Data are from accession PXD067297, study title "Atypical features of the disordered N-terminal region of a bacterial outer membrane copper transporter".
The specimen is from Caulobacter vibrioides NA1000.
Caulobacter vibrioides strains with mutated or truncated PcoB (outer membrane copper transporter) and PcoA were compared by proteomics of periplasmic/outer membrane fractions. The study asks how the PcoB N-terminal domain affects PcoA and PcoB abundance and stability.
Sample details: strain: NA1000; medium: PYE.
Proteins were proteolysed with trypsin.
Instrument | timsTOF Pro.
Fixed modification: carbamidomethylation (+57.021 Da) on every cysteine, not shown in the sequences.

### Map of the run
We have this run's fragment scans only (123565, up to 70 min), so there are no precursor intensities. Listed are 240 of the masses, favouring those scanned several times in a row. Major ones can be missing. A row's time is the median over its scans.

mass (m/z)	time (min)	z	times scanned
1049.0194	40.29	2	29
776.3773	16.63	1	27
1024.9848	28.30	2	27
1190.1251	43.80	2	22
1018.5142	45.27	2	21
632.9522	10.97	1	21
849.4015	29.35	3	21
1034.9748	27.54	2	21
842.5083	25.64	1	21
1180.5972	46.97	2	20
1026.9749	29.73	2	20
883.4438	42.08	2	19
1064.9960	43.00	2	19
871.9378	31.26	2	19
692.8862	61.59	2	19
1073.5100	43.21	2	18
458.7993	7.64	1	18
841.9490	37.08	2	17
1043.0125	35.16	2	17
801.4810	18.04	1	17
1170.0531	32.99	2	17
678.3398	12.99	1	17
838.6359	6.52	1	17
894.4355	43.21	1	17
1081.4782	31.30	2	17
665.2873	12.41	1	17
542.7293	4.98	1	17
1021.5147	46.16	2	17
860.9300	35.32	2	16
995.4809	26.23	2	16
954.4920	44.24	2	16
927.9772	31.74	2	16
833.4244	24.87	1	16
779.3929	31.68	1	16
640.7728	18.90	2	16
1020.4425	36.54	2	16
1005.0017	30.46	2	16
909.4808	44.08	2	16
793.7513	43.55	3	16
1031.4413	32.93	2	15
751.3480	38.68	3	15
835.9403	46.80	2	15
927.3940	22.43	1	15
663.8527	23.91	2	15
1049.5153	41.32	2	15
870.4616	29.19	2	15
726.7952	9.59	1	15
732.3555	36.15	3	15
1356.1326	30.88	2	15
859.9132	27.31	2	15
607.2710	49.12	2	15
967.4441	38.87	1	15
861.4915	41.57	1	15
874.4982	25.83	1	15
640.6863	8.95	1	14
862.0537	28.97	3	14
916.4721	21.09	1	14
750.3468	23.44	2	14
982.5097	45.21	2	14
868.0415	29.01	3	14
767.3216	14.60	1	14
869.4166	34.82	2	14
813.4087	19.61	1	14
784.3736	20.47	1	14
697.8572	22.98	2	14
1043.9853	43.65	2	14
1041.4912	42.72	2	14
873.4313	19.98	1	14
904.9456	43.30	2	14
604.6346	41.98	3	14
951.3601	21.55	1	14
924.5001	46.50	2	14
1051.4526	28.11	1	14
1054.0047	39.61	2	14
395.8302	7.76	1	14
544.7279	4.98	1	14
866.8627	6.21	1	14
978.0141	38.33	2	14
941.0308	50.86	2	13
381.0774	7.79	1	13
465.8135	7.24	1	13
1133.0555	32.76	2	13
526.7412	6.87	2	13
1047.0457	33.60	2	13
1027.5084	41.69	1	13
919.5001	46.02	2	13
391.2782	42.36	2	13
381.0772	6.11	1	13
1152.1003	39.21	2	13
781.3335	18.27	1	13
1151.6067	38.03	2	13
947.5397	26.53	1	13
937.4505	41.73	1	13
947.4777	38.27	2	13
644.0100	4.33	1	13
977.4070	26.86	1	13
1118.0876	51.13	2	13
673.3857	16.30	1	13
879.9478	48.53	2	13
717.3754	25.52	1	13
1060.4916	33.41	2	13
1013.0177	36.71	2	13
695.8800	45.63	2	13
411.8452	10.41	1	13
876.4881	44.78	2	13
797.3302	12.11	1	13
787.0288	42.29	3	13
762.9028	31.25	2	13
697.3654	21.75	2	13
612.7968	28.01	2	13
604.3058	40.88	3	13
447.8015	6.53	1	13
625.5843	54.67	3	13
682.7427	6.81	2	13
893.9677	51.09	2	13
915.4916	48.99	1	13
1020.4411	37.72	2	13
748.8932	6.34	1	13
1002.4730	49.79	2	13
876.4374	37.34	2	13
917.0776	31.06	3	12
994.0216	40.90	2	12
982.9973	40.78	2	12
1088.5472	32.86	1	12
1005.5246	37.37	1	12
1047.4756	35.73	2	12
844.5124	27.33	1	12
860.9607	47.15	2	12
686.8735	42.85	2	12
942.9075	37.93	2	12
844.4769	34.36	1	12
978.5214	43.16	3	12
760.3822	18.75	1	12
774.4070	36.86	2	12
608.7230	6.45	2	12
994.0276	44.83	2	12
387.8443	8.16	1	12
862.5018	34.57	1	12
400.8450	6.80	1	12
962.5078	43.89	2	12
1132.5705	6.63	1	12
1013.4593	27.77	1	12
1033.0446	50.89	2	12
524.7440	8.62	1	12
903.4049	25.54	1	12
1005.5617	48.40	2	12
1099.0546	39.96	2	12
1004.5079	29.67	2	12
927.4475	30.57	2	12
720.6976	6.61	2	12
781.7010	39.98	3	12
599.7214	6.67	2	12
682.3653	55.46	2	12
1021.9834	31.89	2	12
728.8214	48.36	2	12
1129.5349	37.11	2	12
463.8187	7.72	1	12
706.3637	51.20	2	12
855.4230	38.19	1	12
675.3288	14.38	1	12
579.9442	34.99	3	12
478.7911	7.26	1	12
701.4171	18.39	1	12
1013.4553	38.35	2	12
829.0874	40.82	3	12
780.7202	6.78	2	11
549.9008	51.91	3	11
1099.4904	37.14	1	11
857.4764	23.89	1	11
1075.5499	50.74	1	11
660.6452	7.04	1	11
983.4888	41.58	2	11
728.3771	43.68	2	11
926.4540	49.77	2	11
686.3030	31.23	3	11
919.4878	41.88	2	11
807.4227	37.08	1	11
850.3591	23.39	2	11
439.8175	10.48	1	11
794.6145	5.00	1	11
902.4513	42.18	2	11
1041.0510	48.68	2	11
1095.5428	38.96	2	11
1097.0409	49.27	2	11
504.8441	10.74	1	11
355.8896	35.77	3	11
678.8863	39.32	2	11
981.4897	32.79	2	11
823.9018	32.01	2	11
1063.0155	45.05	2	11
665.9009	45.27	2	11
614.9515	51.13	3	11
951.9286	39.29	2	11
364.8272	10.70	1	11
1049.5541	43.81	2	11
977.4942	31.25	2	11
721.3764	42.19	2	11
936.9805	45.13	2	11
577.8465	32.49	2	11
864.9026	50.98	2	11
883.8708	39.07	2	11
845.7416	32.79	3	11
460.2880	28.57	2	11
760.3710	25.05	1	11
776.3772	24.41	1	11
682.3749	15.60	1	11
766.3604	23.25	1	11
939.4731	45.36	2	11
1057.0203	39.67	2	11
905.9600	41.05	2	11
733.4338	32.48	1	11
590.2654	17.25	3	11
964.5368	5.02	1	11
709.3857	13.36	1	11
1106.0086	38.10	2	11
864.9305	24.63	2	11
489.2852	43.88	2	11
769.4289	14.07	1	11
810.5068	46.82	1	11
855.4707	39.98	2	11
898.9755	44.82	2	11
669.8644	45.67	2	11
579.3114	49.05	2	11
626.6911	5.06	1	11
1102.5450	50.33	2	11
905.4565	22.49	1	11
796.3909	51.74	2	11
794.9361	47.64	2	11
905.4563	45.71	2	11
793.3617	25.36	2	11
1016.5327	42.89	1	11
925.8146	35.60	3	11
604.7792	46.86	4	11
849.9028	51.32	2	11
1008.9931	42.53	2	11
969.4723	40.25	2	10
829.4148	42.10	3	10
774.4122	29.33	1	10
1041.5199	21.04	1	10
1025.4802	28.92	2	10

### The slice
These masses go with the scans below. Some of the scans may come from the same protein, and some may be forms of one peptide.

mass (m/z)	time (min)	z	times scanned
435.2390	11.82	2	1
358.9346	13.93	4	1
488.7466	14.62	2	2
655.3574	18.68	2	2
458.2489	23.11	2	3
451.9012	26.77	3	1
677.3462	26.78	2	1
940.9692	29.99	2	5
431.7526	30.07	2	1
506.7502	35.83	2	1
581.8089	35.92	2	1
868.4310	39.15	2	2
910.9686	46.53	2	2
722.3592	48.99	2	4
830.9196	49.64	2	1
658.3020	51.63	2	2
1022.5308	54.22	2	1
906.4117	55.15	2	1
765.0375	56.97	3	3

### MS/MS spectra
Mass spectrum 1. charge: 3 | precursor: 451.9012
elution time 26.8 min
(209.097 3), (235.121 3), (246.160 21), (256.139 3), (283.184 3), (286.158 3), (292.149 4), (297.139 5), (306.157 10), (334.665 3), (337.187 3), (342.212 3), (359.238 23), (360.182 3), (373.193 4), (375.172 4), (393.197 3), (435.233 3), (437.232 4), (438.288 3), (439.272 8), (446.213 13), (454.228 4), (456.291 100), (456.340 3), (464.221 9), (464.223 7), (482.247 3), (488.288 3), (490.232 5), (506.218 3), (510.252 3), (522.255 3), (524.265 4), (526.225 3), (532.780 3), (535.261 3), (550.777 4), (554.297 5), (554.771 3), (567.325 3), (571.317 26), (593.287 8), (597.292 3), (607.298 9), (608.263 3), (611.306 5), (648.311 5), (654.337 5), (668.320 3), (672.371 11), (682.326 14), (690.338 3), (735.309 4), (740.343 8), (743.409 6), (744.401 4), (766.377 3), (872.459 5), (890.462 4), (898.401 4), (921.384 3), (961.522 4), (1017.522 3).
Interpreted peaks:
- 306.157: internal-PHA
- 342.212: y_3-NH3
- 359.238: y_3
- 375.172: b_4-H2O
- 437.232: y_8-NH3++
- 439.272: y_4-NH3
- 446.213: b_5-H2O
- 456.291: y_4
- 464.223: b_5
- 554.297: y_5-NH3
- 554.771: b_11++
- 571.317: y_5
- 593.287: b_6-H2O
- 654.337: a_7
- 672.371: y_6
- 682.326: b_7
- 743.409: y_7
- 872.459: y_8-H2O
- 890.462: y_8
- 898.401: b_9
Matches:
* GTPHAFATDPLAR (high, 99%)
Protein: DUF924 domain-containing protein (CCNA_02206, A0A0H3CA39)

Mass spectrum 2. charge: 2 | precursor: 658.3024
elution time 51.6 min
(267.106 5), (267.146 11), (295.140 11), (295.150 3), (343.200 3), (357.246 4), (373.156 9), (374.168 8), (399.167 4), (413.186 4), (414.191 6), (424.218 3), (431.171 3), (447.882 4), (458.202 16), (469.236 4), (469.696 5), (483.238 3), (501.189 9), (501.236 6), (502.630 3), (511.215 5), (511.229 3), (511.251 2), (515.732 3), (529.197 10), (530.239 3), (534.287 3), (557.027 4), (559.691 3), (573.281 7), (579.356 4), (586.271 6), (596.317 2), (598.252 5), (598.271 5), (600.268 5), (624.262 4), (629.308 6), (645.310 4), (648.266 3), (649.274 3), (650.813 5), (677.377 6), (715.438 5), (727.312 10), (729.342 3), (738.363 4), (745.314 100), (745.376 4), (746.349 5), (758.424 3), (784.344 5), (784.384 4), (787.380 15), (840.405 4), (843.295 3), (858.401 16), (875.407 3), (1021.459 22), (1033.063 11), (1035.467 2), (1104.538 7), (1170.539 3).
Interpreted peaks:
- 267.106: internal-EH
- 267.146: a_2
- 295.140: b_2
- 373.156: y_6++
- 374.168: internal-PFE
- 424.218: internal-FYL
- 458.202: b_3
- 501.189: y_4
- 511.229: y_8++
- 598.252: internal-PFEHS
- 648.266: y_5
- 727.312: y_6-H2O
- 745.314: y_6
- 858.401: y_7
- 1021.459: y_8
Matches:
* FFYLPFEHSE (high, 99%)
Protein: DUF924 domain-containing protein (CCNA_02206, A0A0H3CA39)

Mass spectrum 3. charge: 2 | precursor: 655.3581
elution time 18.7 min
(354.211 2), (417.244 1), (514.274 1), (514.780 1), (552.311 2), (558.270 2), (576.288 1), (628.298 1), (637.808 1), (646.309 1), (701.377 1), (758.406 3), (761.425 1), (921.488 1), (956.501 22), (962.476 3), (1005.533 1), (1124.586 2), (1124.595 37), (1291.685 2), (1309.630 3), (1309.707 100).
Interpreted peaks:
- 354.211: b_4
- 514.274: y_11++
- 514.780: y_11++ isotope
- 552.311: b_6
- 701.377: y_7
- 758.406: y_8
- 956.501: y_10
- 1005.533: b_11
- 1124.595: y_12
- 1309.707: precursor
Matches:
* GKPAPTGPEGLTGK (fairly high, 90%)
Protein: Cystine-binding protein (CCNA_01508, A0A0H3C890)

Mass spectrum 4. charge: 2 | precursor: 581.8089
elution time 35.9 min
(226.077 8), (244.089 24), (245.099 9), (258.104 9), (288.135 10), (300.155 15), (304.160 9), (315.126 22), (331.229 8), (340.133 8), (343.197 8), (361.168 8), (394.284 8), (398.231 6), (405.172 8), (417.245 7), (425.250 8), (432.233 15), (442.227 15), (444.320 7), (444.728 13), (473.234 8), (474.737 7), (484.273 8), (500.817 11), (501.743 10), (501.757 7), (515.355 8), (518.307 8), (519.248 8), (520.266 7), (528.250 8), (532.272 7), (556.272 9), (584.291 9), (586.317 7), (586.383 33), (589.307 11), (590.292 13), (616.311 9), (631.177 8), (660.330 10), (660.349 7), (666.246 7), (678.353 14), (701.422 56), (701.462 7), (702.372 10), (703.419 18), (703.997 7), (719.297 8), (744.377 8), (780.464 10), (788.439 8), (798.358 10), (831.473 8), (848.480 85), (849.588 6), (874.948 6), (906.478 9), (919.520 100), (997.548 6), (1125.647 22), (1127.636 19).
Interpreted peaks:
- 226.077: b_2-H2O
- 244.089: b_2
- 258.104: internal-DAA
- 315.126: b_3
- 331.229: y_3
- 405.172: internal-AFDA
- 444.320: y_4
- 515.355: y_5
- 586.383: y_6
- 701.422: y_7
- 719.297: b_7
- 831.473: y_8-NH3
- 848.480: y_8
- 919.520: y_9
Matches:
* DQAFDAAIALK (high, 99%)
Protein: DUF924 domain-containing protein (CCNA_02206, A0A0H3CA39)

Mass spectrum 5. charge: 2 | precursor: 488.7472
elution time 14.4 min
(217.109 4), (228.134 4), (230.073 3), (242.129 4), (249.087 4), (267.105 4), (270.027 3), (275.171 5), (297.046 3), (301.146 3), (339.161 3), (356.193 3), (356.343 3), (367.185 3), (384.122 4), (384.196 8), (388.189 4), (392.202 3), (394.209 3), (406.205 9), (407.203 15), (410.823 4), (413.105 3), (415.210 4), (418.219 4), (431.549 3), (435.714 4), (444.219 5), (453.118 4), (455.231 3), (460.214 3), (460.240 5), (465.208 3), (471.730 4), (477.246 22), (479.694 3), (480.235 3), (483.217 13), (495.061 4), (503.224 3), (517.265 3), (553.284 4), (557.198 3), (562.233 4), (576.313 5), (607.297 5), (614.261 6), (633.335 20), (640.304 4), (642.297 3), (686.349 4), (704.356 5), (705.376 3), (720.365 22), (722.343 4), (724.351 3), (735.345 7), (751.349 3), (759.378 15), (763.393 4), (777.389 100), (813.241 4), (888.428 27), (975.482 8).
Interpreted peaks:
- 228.134: internal-GVA
- 275.171: y_2
- 301.146: internal-GSGV
- 406.205: y_3
- 444.219: y_9-H2O++
- 477.246: y_4
- 480.235: precursor-NH3++
- 483.217: b_6-NH3
- 576.313: y_5
- 633.335: y_6
- 720.365: y_7
- 759.378: y_8-H2O
- 777.389: y_8
Matches:
* AQGSGVAMQK (high, 99%)
Protein: Cystine-binding protein (CCNA_01508, A0A0H3C890)

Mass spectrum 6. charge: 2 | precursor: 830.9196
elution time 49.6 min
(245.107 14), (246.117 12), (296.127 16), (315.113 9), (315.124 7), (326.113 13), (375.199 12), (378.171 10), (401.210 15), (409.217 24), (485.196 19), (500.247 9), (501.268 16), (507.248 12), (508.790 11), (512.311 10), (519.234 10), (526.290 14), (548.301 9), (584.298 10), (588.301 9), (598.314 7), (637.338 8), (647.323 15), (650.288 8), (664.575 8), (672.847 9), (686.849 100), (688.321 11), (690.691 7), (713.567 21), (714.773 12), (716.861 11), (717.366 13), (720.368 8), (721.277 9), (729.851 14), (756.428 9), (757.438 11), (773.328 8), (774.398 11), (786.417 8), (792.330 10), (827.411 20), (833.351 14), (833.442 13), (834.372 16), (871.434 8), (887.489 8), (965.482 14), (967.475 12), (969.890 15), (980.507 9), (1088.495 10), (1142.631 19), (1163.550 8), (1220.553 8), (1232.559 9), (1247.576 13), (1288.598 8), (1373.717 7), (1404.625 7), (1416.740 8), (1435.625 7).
Interpreted peaks: no assignments
Matches: no reliable match

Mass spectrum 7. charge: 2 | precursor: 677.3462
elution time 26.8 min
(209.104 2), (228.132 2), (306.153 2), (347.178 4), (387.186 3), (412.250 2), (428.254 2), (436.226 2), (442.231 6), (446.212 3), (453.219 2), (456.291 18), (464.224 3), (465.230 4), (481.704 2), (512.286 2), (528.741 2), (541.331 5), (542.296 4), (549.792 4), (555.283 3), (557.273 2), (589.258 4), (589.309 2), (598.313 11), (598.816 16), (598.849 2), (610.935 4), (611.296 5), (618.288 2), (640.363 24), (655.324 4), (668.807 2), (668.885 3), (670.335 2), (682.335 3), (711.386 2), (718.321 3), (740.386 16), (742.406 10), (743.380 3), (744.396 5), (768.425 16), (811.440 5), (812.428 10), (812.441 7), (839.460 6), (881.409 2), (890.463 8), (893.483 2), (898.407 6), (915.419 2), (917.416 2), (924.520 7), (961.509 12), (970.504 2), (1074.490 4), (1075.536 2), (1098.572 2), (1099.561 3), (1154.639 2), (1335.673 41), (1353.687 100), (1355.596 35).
Same neutral mass as scan 1, in a different charge state and at about the same time. Recurring here: scan 1's b_5, b_7, b_9, y_4 and y_8.
Interpreted peaks:
- 228.132: a_3
- 306.153: b_6++
- 446.212: b_5-H2O
- 456.291: y_4
- 464.224: b_5
- 549.792: y_10++
- 589.309: y_11-H2O++
- 598.313: y_11++
- 598.816: y_11++ isotope
- 611.296: b_6
- 682.335: b_7
- 890.463: y_8
- 898.407: b_9
- 961.509: y_9
- 1098.572: y_10
- 1353.687: precursor
Matches:
* GTPHAFATDPLAR (high, 99%)
Protein: DUF924 domain-containing protein (CCNA_02206, A0A0H3CA39)

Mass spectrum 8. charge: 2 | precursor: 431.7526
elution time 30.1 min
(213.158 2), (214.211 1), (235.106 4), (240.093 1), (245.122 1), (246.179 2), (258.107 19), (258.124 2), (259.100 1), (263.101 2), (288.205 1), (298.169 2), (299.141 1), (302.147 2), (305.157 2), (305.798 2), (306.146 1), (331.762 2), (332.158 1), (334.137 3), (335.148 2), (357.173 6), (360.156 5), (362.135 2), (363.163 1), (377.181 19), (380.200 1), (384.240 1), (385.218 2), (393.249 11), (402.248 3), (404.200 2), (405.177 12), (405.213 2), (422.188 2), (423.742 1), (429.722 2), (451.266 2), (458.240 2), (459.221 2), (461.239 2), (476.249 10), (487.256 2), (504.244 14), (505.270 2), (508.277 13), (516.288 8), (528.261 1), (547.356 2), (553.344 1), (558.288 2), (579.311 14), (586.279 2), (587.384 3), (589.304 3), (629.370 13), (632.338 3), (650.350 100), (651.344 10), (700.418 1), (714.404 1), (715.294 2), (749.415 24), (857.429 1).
Interpreted peaks:
- 213.158: b_2
- 235.106: internal-DF-CO
- 246.179: y_2
- 258.107: internal-AAD
- 263.101: internal-DF
- 334.137: internal-ADF
- 357.173: internal-VAAD
- 393.249: y_3
- 405.177: internal-AADF
- 508.277: y_4
- 579.311: y_5
- 632.338: y_6-H2O
- 650.350: y_6
- 749.415: y_7
Matches:
* LVAADFVK (high, 99%)
Protein: Cystine-binding protein (CCNA_01508, A0A0H3C890)

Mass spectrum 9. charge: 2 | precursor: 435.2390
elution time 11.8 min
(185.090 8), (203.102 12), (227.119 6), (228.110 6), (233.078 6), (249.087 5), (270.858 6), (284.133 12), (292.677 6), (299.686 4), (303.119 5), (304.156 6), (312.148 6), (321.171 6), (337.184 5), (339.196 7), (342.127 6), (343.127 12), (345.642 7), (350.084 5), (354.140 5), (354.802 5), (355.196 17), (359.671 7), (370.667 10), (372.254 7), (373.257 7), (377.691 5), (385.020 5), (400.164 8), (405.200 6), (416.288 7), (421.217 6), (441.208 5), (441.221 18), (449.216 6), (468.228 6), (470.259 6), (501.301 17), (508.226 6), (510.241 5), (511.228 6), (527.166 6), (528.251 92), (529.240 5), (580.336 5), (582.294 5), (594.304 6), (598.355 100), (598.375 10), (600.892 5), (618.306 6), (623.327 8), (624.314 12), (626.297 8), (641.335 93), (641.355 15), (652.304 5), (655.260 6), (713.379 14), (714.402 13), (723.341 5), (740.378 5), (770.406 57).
Interpreted peaks:
- 185.090: b_2
- 299.686: y_5++
- 372.254: y_3
- 501.301: y_4
- 580.336: y_5-H2O
- 598.355: y_5
Matches:
* SPSPEKPK (fairly high, 90%)
Protein: Uncharacterized protein (CA606_08400, A0A290MK36)

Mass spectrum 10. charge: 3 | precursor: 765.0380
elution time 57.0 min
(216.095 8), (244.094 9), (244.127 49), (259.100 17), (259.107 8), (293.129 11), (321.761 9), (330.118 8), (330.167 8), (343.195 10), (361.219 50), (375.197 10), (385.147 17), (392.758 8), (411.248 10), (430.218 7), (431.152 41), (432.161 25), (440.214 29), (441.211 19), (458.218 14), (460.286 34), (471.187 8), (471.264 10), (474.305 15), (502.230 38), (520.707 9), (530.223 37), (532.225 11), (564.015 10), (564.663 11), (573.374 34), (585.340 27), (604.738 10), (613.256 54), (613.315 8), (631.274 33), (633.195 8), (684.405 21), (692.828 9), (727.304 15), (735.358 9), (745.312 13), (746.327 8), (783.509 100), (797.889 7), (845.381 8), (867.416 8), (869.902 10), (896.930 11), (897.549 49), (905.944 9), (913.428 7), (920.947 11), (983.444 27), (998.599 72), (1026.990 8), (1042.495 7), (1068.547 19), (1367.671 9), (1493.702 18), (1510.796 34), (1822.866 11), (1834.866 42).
Interpreted peaks: no assignments
Matches: unidentified

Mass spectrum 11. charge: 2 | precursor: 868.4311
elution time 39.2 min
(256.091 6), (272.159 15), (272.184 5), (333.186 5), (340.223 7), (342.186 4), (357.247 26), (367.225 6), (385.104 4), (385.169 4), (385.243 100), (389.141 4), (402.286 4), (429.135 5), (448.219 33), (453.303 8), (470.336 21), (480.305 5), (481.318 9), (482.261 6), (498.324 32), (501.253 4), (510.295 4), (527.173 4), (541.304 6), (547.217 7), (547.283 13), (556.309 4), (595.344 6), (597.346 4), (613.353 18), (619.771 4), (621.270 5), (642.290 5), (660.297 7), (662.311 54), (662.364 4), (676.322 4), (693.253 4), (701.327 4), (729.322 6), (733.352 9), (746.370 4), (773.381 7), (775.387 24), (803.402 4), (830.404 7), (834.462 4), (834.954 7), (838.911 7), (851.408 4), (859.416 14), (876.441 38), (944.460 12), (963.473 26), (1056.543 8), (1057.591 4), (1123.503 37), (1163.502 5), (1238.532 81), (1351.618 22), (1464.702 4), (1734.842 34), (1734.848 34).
Interpreted peaks:
- 272.159: b_3
- 333.186: y_3
- 357.247: a_4
- 385.243: b_4
- 448.219: y_4
- 470.336: a_5
- 498.324: b_5
- 547.283: y_5
- 595.344: b_6-H2O
- 613.353: b_6
- 619.771: y_11++
- 662.311: y_6
- 676.322: y_12++
- 773.381: b_7
- 775.387: y_7
- 859.416: precursor-H2O++
- 876.441: y_8
- 963.473: y_9
- 1056.543: b_10-H2O
- 1123.503: y_10
- 1238.532: y_11
- 1351.618: y_12
- 1464.702: y_13
Matches:
* SALLIDCSTIDVDSAR (high, 99%)
Protein: 3-hydroxyisobutyrate dehydrogenase (CCNA_01416, A0A0H3C9B4)

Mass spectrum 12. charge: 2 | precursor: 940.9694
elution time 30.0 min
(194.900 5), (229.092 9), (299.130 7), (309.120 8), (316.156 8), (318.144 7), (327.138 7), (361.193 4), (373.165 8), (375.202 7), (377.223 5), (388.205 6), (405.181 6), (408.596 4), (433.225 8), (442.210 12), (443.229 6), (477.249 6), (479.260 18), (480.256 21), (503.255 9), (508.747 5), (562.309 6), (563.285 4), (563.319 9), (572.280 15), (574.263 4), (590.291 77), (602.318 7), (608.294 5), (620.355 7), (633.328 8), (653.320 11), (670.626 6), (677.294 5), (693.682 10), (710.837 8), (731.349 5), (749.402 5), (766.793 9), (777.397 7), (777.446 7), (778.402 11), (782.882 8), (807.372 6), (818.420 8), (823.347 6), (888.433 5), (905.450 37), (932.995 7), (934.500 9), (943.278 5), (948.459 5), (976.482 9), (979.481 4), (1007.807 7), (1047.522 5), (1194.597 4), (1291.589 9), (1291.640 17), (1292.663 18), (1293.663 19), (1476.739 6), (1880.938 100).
Relative to scan 5, this peptide measures about 904.44 Da heavier. Shared peaks include that scan's y_4, y_6 and y_8.
Interpreted peaks:
- 477.249: y_4
- 572.280: b_6-H2O
- 590.291: b_6
- 633.328: y_6
- 777.397: y_8
- 888.433: b_9-NH3
- 905.450: b_9
- 976.482: b_10
- 1047.522: y_11
- 1194.597: y_12
- 1291.640: y_13
- 1476.739: y_15
- 1880.938: precursor
Matches:
* FVASGQPFAAQGSGVAMQK (high, 99%)
Protein: Cystine-binding protein (CCNA_01508, A0A0H3C890)

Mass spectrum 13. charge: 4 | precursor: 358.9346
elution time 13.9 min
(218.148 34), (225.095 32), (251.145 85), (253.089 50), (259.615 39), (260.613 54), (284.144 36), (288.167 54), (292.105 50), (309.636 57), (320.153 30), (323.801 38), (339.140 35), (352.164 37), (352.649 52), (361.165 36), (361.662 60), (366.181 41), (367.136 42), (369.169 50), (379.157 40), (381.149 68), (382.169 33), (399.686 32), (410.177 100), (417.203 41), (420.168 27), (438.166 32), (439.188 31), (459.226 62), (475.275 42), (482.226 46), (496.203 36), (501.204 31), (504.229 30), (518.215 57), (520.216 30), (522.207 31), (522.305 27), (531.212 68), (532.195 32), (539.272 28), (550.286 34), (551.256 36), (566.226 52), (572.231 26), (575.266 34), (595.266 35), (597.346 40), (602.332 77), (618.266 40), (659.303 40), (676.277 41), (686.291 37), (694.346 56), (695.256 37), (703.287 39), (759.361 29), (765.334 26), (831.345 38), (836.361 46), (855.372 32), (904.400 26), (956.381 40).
Interpreted peaks:
- 218.148: y_2
- 522.305: b_5
- 551.256: y_12-H2O++
- 602.332: y_7
- 694.346: b_7
Matches:
* VTIHAGDHGAGQAAK (fairly high, 90%)
Protein: 3-hydroxyisobutyrate dehydrogenase (CCNA_01416, A0A0H3C9B4)

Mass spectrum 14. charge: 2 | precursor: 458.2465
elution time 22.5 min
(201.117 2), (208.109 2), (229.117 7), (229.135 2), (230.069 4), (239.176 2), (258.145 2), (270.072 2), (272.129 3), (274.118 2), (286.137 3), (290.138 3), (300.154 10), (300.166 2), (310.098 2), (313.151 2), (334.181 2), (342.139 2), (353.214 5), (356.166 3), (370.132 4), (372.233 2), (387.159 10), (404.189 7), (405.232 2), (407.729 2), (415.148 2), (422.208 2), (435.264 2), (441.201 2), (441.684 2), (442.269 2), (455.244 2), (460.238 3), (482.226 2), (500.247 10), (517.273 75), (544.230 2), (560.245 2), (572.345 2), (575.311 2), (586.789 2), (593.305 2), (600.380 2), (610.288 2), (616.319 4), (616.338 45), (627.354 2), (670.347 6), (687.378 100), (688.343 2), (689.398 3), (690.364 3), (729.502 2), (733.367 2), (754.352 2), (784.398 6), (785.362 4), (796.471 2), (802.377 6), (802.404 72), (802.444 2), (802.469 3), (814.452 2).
Interpreted peaks:
- 229.117: b_2
- 286.137: internal-DAV
- 300.154: b_3
- 300.166: y_5-NH3++
- 387.159: y_3-NH3
- 404.189: y_3
- 500.247: y_4-NH3
- 517.273: y_4
- 616.338: y_5
- 670.347: y_6-NH3
- 687.378: y_6
- 784.398: y_7-H2O
- 802.404: y_7
Matches:
* IDAVLNDR (high, 99%)
Protein: Cystine-binding protein (CCNA_01508, A0A0H3C890)

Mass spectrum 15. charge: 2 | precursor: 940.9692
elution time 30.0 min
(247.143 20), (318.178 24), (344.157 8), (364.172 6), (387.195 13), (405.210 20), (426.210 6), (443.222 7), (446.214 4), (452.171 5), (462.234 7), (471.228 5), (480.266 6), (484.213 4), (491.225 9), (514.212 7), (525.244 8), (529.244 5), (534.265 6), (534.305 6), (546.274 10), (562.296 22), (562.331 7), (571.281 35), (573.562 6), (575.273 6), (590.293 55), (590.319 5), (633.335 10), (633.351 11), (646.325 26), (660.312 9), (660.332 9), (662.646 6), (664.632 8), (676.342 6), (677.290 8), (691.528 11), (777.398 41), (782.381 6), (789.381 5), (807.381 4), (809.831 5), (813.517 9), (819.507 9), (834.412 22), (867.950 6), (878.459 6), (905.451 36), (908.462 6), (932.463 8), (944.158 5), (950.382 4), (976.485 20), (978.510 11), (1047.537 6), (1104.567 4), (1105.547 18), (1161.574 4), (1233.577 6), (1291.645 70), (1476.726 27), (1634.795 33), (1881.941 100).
Same precursor as scan 12 and at about the same time. Recurring here: scan 12's b_6, b_9, b_10, y_6, y_8, y_13 and y_15.
Interpreted peaks:
- 247.143: b_2
- 318.178: b_3
- 344.157: internal-ASGQ
- 405.210: b_4
- 462.234: b_5
- 562.296: a_6
- 590.293: b_6
- 633.335: y_6
- 646.325: y_13++
- 777.398: y_8
- 782.381: y_16++
- 834.412: b_8
- 905.451: b_9
- 932.463: precursor-NH3++
- 976.485: b_10
- 1161.574: b_12
- 1291.645: y_13
- 1476.726: y_15
- 1634.795: y_17
Matches:
* FVASGQPFAAQGSGVAMQK (high, 99%)
Protein: Cystine-binding protein (CCNA_01508, A0A0H3C890)

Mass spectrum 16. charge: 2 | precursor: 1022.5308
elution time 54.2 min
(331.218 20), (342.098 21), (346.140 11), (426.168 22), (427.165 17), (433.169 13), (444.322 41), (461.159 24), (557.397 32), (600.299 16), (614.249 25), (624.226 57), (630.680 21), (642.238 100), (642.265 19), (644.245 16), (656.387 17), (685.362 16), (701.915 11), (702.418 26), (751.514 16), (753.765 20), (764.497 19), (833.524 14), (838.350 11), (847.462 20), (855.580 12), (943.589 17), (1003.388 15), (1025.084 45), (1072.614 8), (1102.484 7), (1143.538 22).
Interpreted peaks:
- 426.168: b_3
- 444.322: y_4
- 557.397: y_5
- 614.249: a_5
- 624.226: b_5-H2O
- 642.238: b_5
- 701.915: y_13++
- 855.580: y_8
- 1003.388: b_8
- 1102.484: b_9
Matches:
* YDFSEPYTVSGIQIIALK (fairly high, 90%)
Protein: Cystine-binding protein (CCNA_01508, A0A0H3C890)

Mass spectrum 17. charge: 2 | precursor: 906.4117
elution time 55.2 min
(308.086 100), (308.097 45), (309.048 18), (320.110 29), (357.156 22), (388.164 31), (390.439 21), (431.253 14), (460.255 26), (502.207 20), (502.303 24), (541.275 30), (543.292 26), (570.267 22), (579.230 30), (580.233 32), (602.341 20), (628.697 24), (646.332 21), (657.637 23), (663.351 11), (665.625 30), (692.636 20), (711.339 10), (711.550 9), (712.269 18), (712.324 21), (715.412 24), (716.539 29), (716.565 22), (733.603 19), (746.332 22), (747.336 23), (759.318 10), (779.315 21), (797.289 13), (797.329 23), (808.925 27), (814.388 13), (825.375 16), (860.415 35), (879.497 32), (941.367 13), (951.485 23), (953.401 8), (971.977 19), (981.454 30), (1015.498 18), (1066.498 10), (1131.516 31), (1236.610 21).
Interpreted peaks:
- 308.086: y_2
- 388.164: b_3
- 502.207: b_4
- 746.332: b_6
- 779.315: y_7-H2O
- 797.329: y_7
- 953.401: y_9
- 1015.498: b_9
- 1066.498: y_10
Matches:
* ICNNMLLGVSMLGTCE (fairly high, 85%)
Protein: 3-hydroxyisobutyrate dehydrogenase (CCNA_01416, A0A0H3C9B4)

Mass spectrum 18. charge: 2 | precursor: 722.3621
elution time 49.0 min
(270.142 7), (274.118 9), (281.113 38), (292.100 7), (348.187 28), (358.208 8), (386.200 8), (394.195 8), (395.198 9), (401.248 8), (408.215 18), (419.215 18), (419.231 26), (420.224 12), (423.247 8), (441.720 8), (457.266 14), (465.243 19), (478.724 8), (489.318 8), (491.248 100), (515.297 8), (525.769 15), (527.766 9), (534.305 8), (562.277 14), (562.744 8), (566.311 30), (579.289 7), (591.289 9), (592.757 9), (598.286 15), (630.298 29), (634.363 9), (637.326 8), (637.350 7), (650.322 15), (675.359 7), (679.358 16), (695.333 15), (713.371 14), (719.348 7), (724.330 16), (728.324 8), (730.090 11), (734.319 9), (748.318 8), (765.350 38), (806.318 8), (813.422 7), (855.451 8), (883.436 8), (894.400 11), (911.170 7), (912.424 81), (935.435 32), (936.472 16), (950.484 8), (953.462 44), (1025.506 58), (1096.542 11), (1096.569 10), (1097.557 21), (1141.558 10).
Interpreted peaks:
- 348.187: b_3
- 419.231: b_4
- 465.243: y_5
- 579.289: y_6
- 630.298: y_12++
- 650.322: y_7
- 713.371: precursor-H2O++
- 748.318: y_8-NH3
- 765.350: y_8
- 894.400: y_9-H2O
- 912.424: y_9
- 1025.506: y_10
- 1096.542: y_11
Matches:
* ALYALFDANGFGGK (high, 99%)
Protein: 3-hydroxyisobutyrate dehydrogenase (CCNA_01416, A0A0H3C9B4)

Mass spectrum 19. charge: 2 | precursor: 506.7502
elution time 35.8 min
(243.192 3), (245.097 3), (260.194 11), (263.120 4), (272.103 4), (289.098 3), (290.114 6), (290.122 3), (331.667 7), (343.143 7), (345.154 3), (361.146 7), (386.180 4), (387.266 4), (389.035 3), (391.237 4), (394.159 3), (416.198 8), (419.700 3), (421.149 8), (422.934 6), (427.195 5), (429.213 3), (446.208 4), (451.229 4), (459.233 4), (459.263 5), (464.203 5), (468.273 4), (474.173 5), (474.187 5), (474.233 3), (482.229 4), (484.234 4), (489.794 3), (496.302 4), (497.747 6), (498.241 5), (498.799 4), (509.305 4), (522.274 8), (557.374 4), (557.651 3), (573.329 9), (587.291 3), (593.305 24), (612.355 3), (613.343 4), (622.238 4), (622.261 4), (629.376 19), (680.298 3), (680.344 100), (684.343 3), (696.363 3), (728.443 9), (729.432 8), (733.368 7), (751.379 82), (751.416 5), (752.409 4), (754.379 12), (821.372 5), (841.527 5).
Interpreted peaks:
- 260.194: y_2
- 272.103: internal-SAM-H2O
- 290.114: internal-SAM
- 331.667: y_6-H2O++
- 391.237: y_3
- 497.747: precursor-H2O++
- 498.241: precursor-NH3++
- 522.274: y_4
- 593.305: y_5
- 622.261: b_7
- 680.344: y_6
- 733.368: y_7-H2O
- 751.379: y_7
Matches:
* GGFASAMMLK (high, 99%)
Protein: 3-hydroxyisobutyrate dehydrogenase (CCNA_01416, A0A0H3C9B4)

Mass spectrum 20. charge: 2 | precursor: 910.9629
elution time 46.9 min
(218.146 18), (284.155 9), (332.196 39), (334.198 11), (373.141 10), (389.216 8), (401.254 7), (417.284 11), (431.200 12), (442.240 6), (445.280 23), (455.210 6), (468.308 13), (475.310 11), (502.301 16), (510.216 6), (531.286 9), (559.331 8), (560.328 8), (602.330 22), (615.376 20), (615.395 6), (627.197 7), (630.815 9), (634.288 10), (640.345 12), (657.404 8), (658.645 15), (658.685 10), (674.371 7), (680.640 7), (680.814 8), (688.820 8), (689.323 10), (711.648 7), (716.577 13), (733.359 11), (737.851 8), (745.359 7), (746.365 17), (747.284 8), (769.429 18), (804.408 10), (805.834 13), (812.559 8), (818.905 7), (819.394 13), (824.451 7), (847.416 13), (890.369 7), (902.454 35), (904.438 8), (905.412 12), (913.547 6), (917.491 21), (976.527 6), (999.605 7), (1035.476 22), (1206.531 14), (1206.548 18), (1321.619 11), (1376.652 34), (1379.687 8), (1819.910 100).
Interpreted peaks:
- 218.146: y_2
- 332.196: b_3
- 389.216: internal-AFIG
- 417.284: a_4
- 442.240: y_4-H2O
- 445.280: b_4
- 502.301: b_5
- 531.286: y_5
- 602.330: y_6
- 615.395: b_6
- 688.820: y_15++
- 689.323: y_15++ isotope
- 733.359: y_7
- 745.359: y_16++
- 769.429: b_8-NH3
- 818.905: y_17++
- 847.416: y_9
- 902.454: precursor-NH3++
- 904.438: y_10
- 917.491: b_9
- 1035.476: y_11
- 1206.531: y_13
- 1376.652: y_15
Matches:
* IAFIGLGNMGGGMAANQAK (high, 99%)
Protein: 3-hydroxyisobutyrate dehydrogenase (CCNA_01416, A0A0H3C9B4)

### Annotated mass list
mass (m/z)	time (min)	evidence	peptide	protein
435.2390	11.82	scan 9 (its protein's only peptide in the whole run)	SPSPEKPK	Uncharacterized protein (A0A290MK36) (rests on one peptide)
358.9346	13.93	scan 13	VTIHAGDHGAGQAAK	3-hydroxyisobutyrate dehydrogenase (A0A0H3C9B4)
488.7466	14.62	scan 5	AQGSGVAMQK	Cystine-binding protein (A0A0H3C890)
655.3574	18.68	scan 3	GKPAPTGPEGLTGK	Cystine-binding protein (A0A0H3C890)
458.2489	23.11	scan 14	IDAVLNDR	Cystine-binding protein (A0A0H3C890)
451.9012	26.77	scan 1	GTPHAFATDPLAR	DUF924 domain-containing protein (A0A0H3CA39)
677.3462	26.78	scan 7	GTPHAFATDPLAR	DUF924 domain-containing protein (A0A0H3CA39)
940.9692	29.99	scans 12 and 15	FVASGQPFAAQGSGVAMQK	Cystine-binding protein (A0A0H3C890)
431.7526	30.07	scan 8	LVAADFVK	Cystine-binding protein (A0A0H3C890)
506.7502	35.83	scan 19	GGFASAMMLK	3-hydroxyisobutyrate dehydrogenase (A0A0H3C9B4)
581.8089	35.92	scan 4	DQAFDAAIALK	DUF924 domain-containing protein (A0A0H3CA39)
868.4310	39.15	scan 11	SALLIDCSTIDVDSAR	3-hydroxyisobutyrate dehydrogenase (A0A0H3C9B4)
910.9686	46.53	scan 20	IAFIGLGNMGGGMAANQAK	3-hydroxyisobutyrate dehydrogenase (A0A0H3C9B4)
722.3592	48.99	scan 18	ALYALFDANGFGGK	3-hydroxyisobutyrate dehydrogenase (A0A0H3C9B4)
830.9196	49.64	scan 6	unlabelled	-
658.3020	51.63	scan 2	FFYLPFEHSE	DUF924 domain-containing protein (A0A0H3CA39)
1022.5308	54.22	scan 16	YDFSEPYTVSGIQIIALK	Cystine-binding protein (A0A0H3C890)
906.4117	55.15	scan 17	ICNNMLLGVSMLGTCE	3-hydroxyisobutyrate dehydrogenase (A0A0H3C9B4)
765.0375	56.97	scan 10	unlabelled	-

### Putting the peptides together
- Scans 1, 2, 4 and 7: 3 peptides of DUF924 domain-containing protein (CCNA_02206, A0A0H3CA39). These scans cover residues 25-35, 75-87 and 111-120 of its 187 residues.
- Scans 3, 5, 8, 12, 14, 15 and 16: 6 peptides of Cystine-binding protein (CCNA_01508, A0A0H3C890). These scans cover residues 116-147, 188-203 and 208-226 of its 261 residues.
- Scans 11, 13, 17, 18, 19 and 20: 6 peptides of 3-hydroxyisobutyrate dehydrogenase (CCNA_01416, A0A0H3C9B4). These scans cover residues 4-22, 86-101, 155-185, 235-244 and 268-281 of its 298 residues.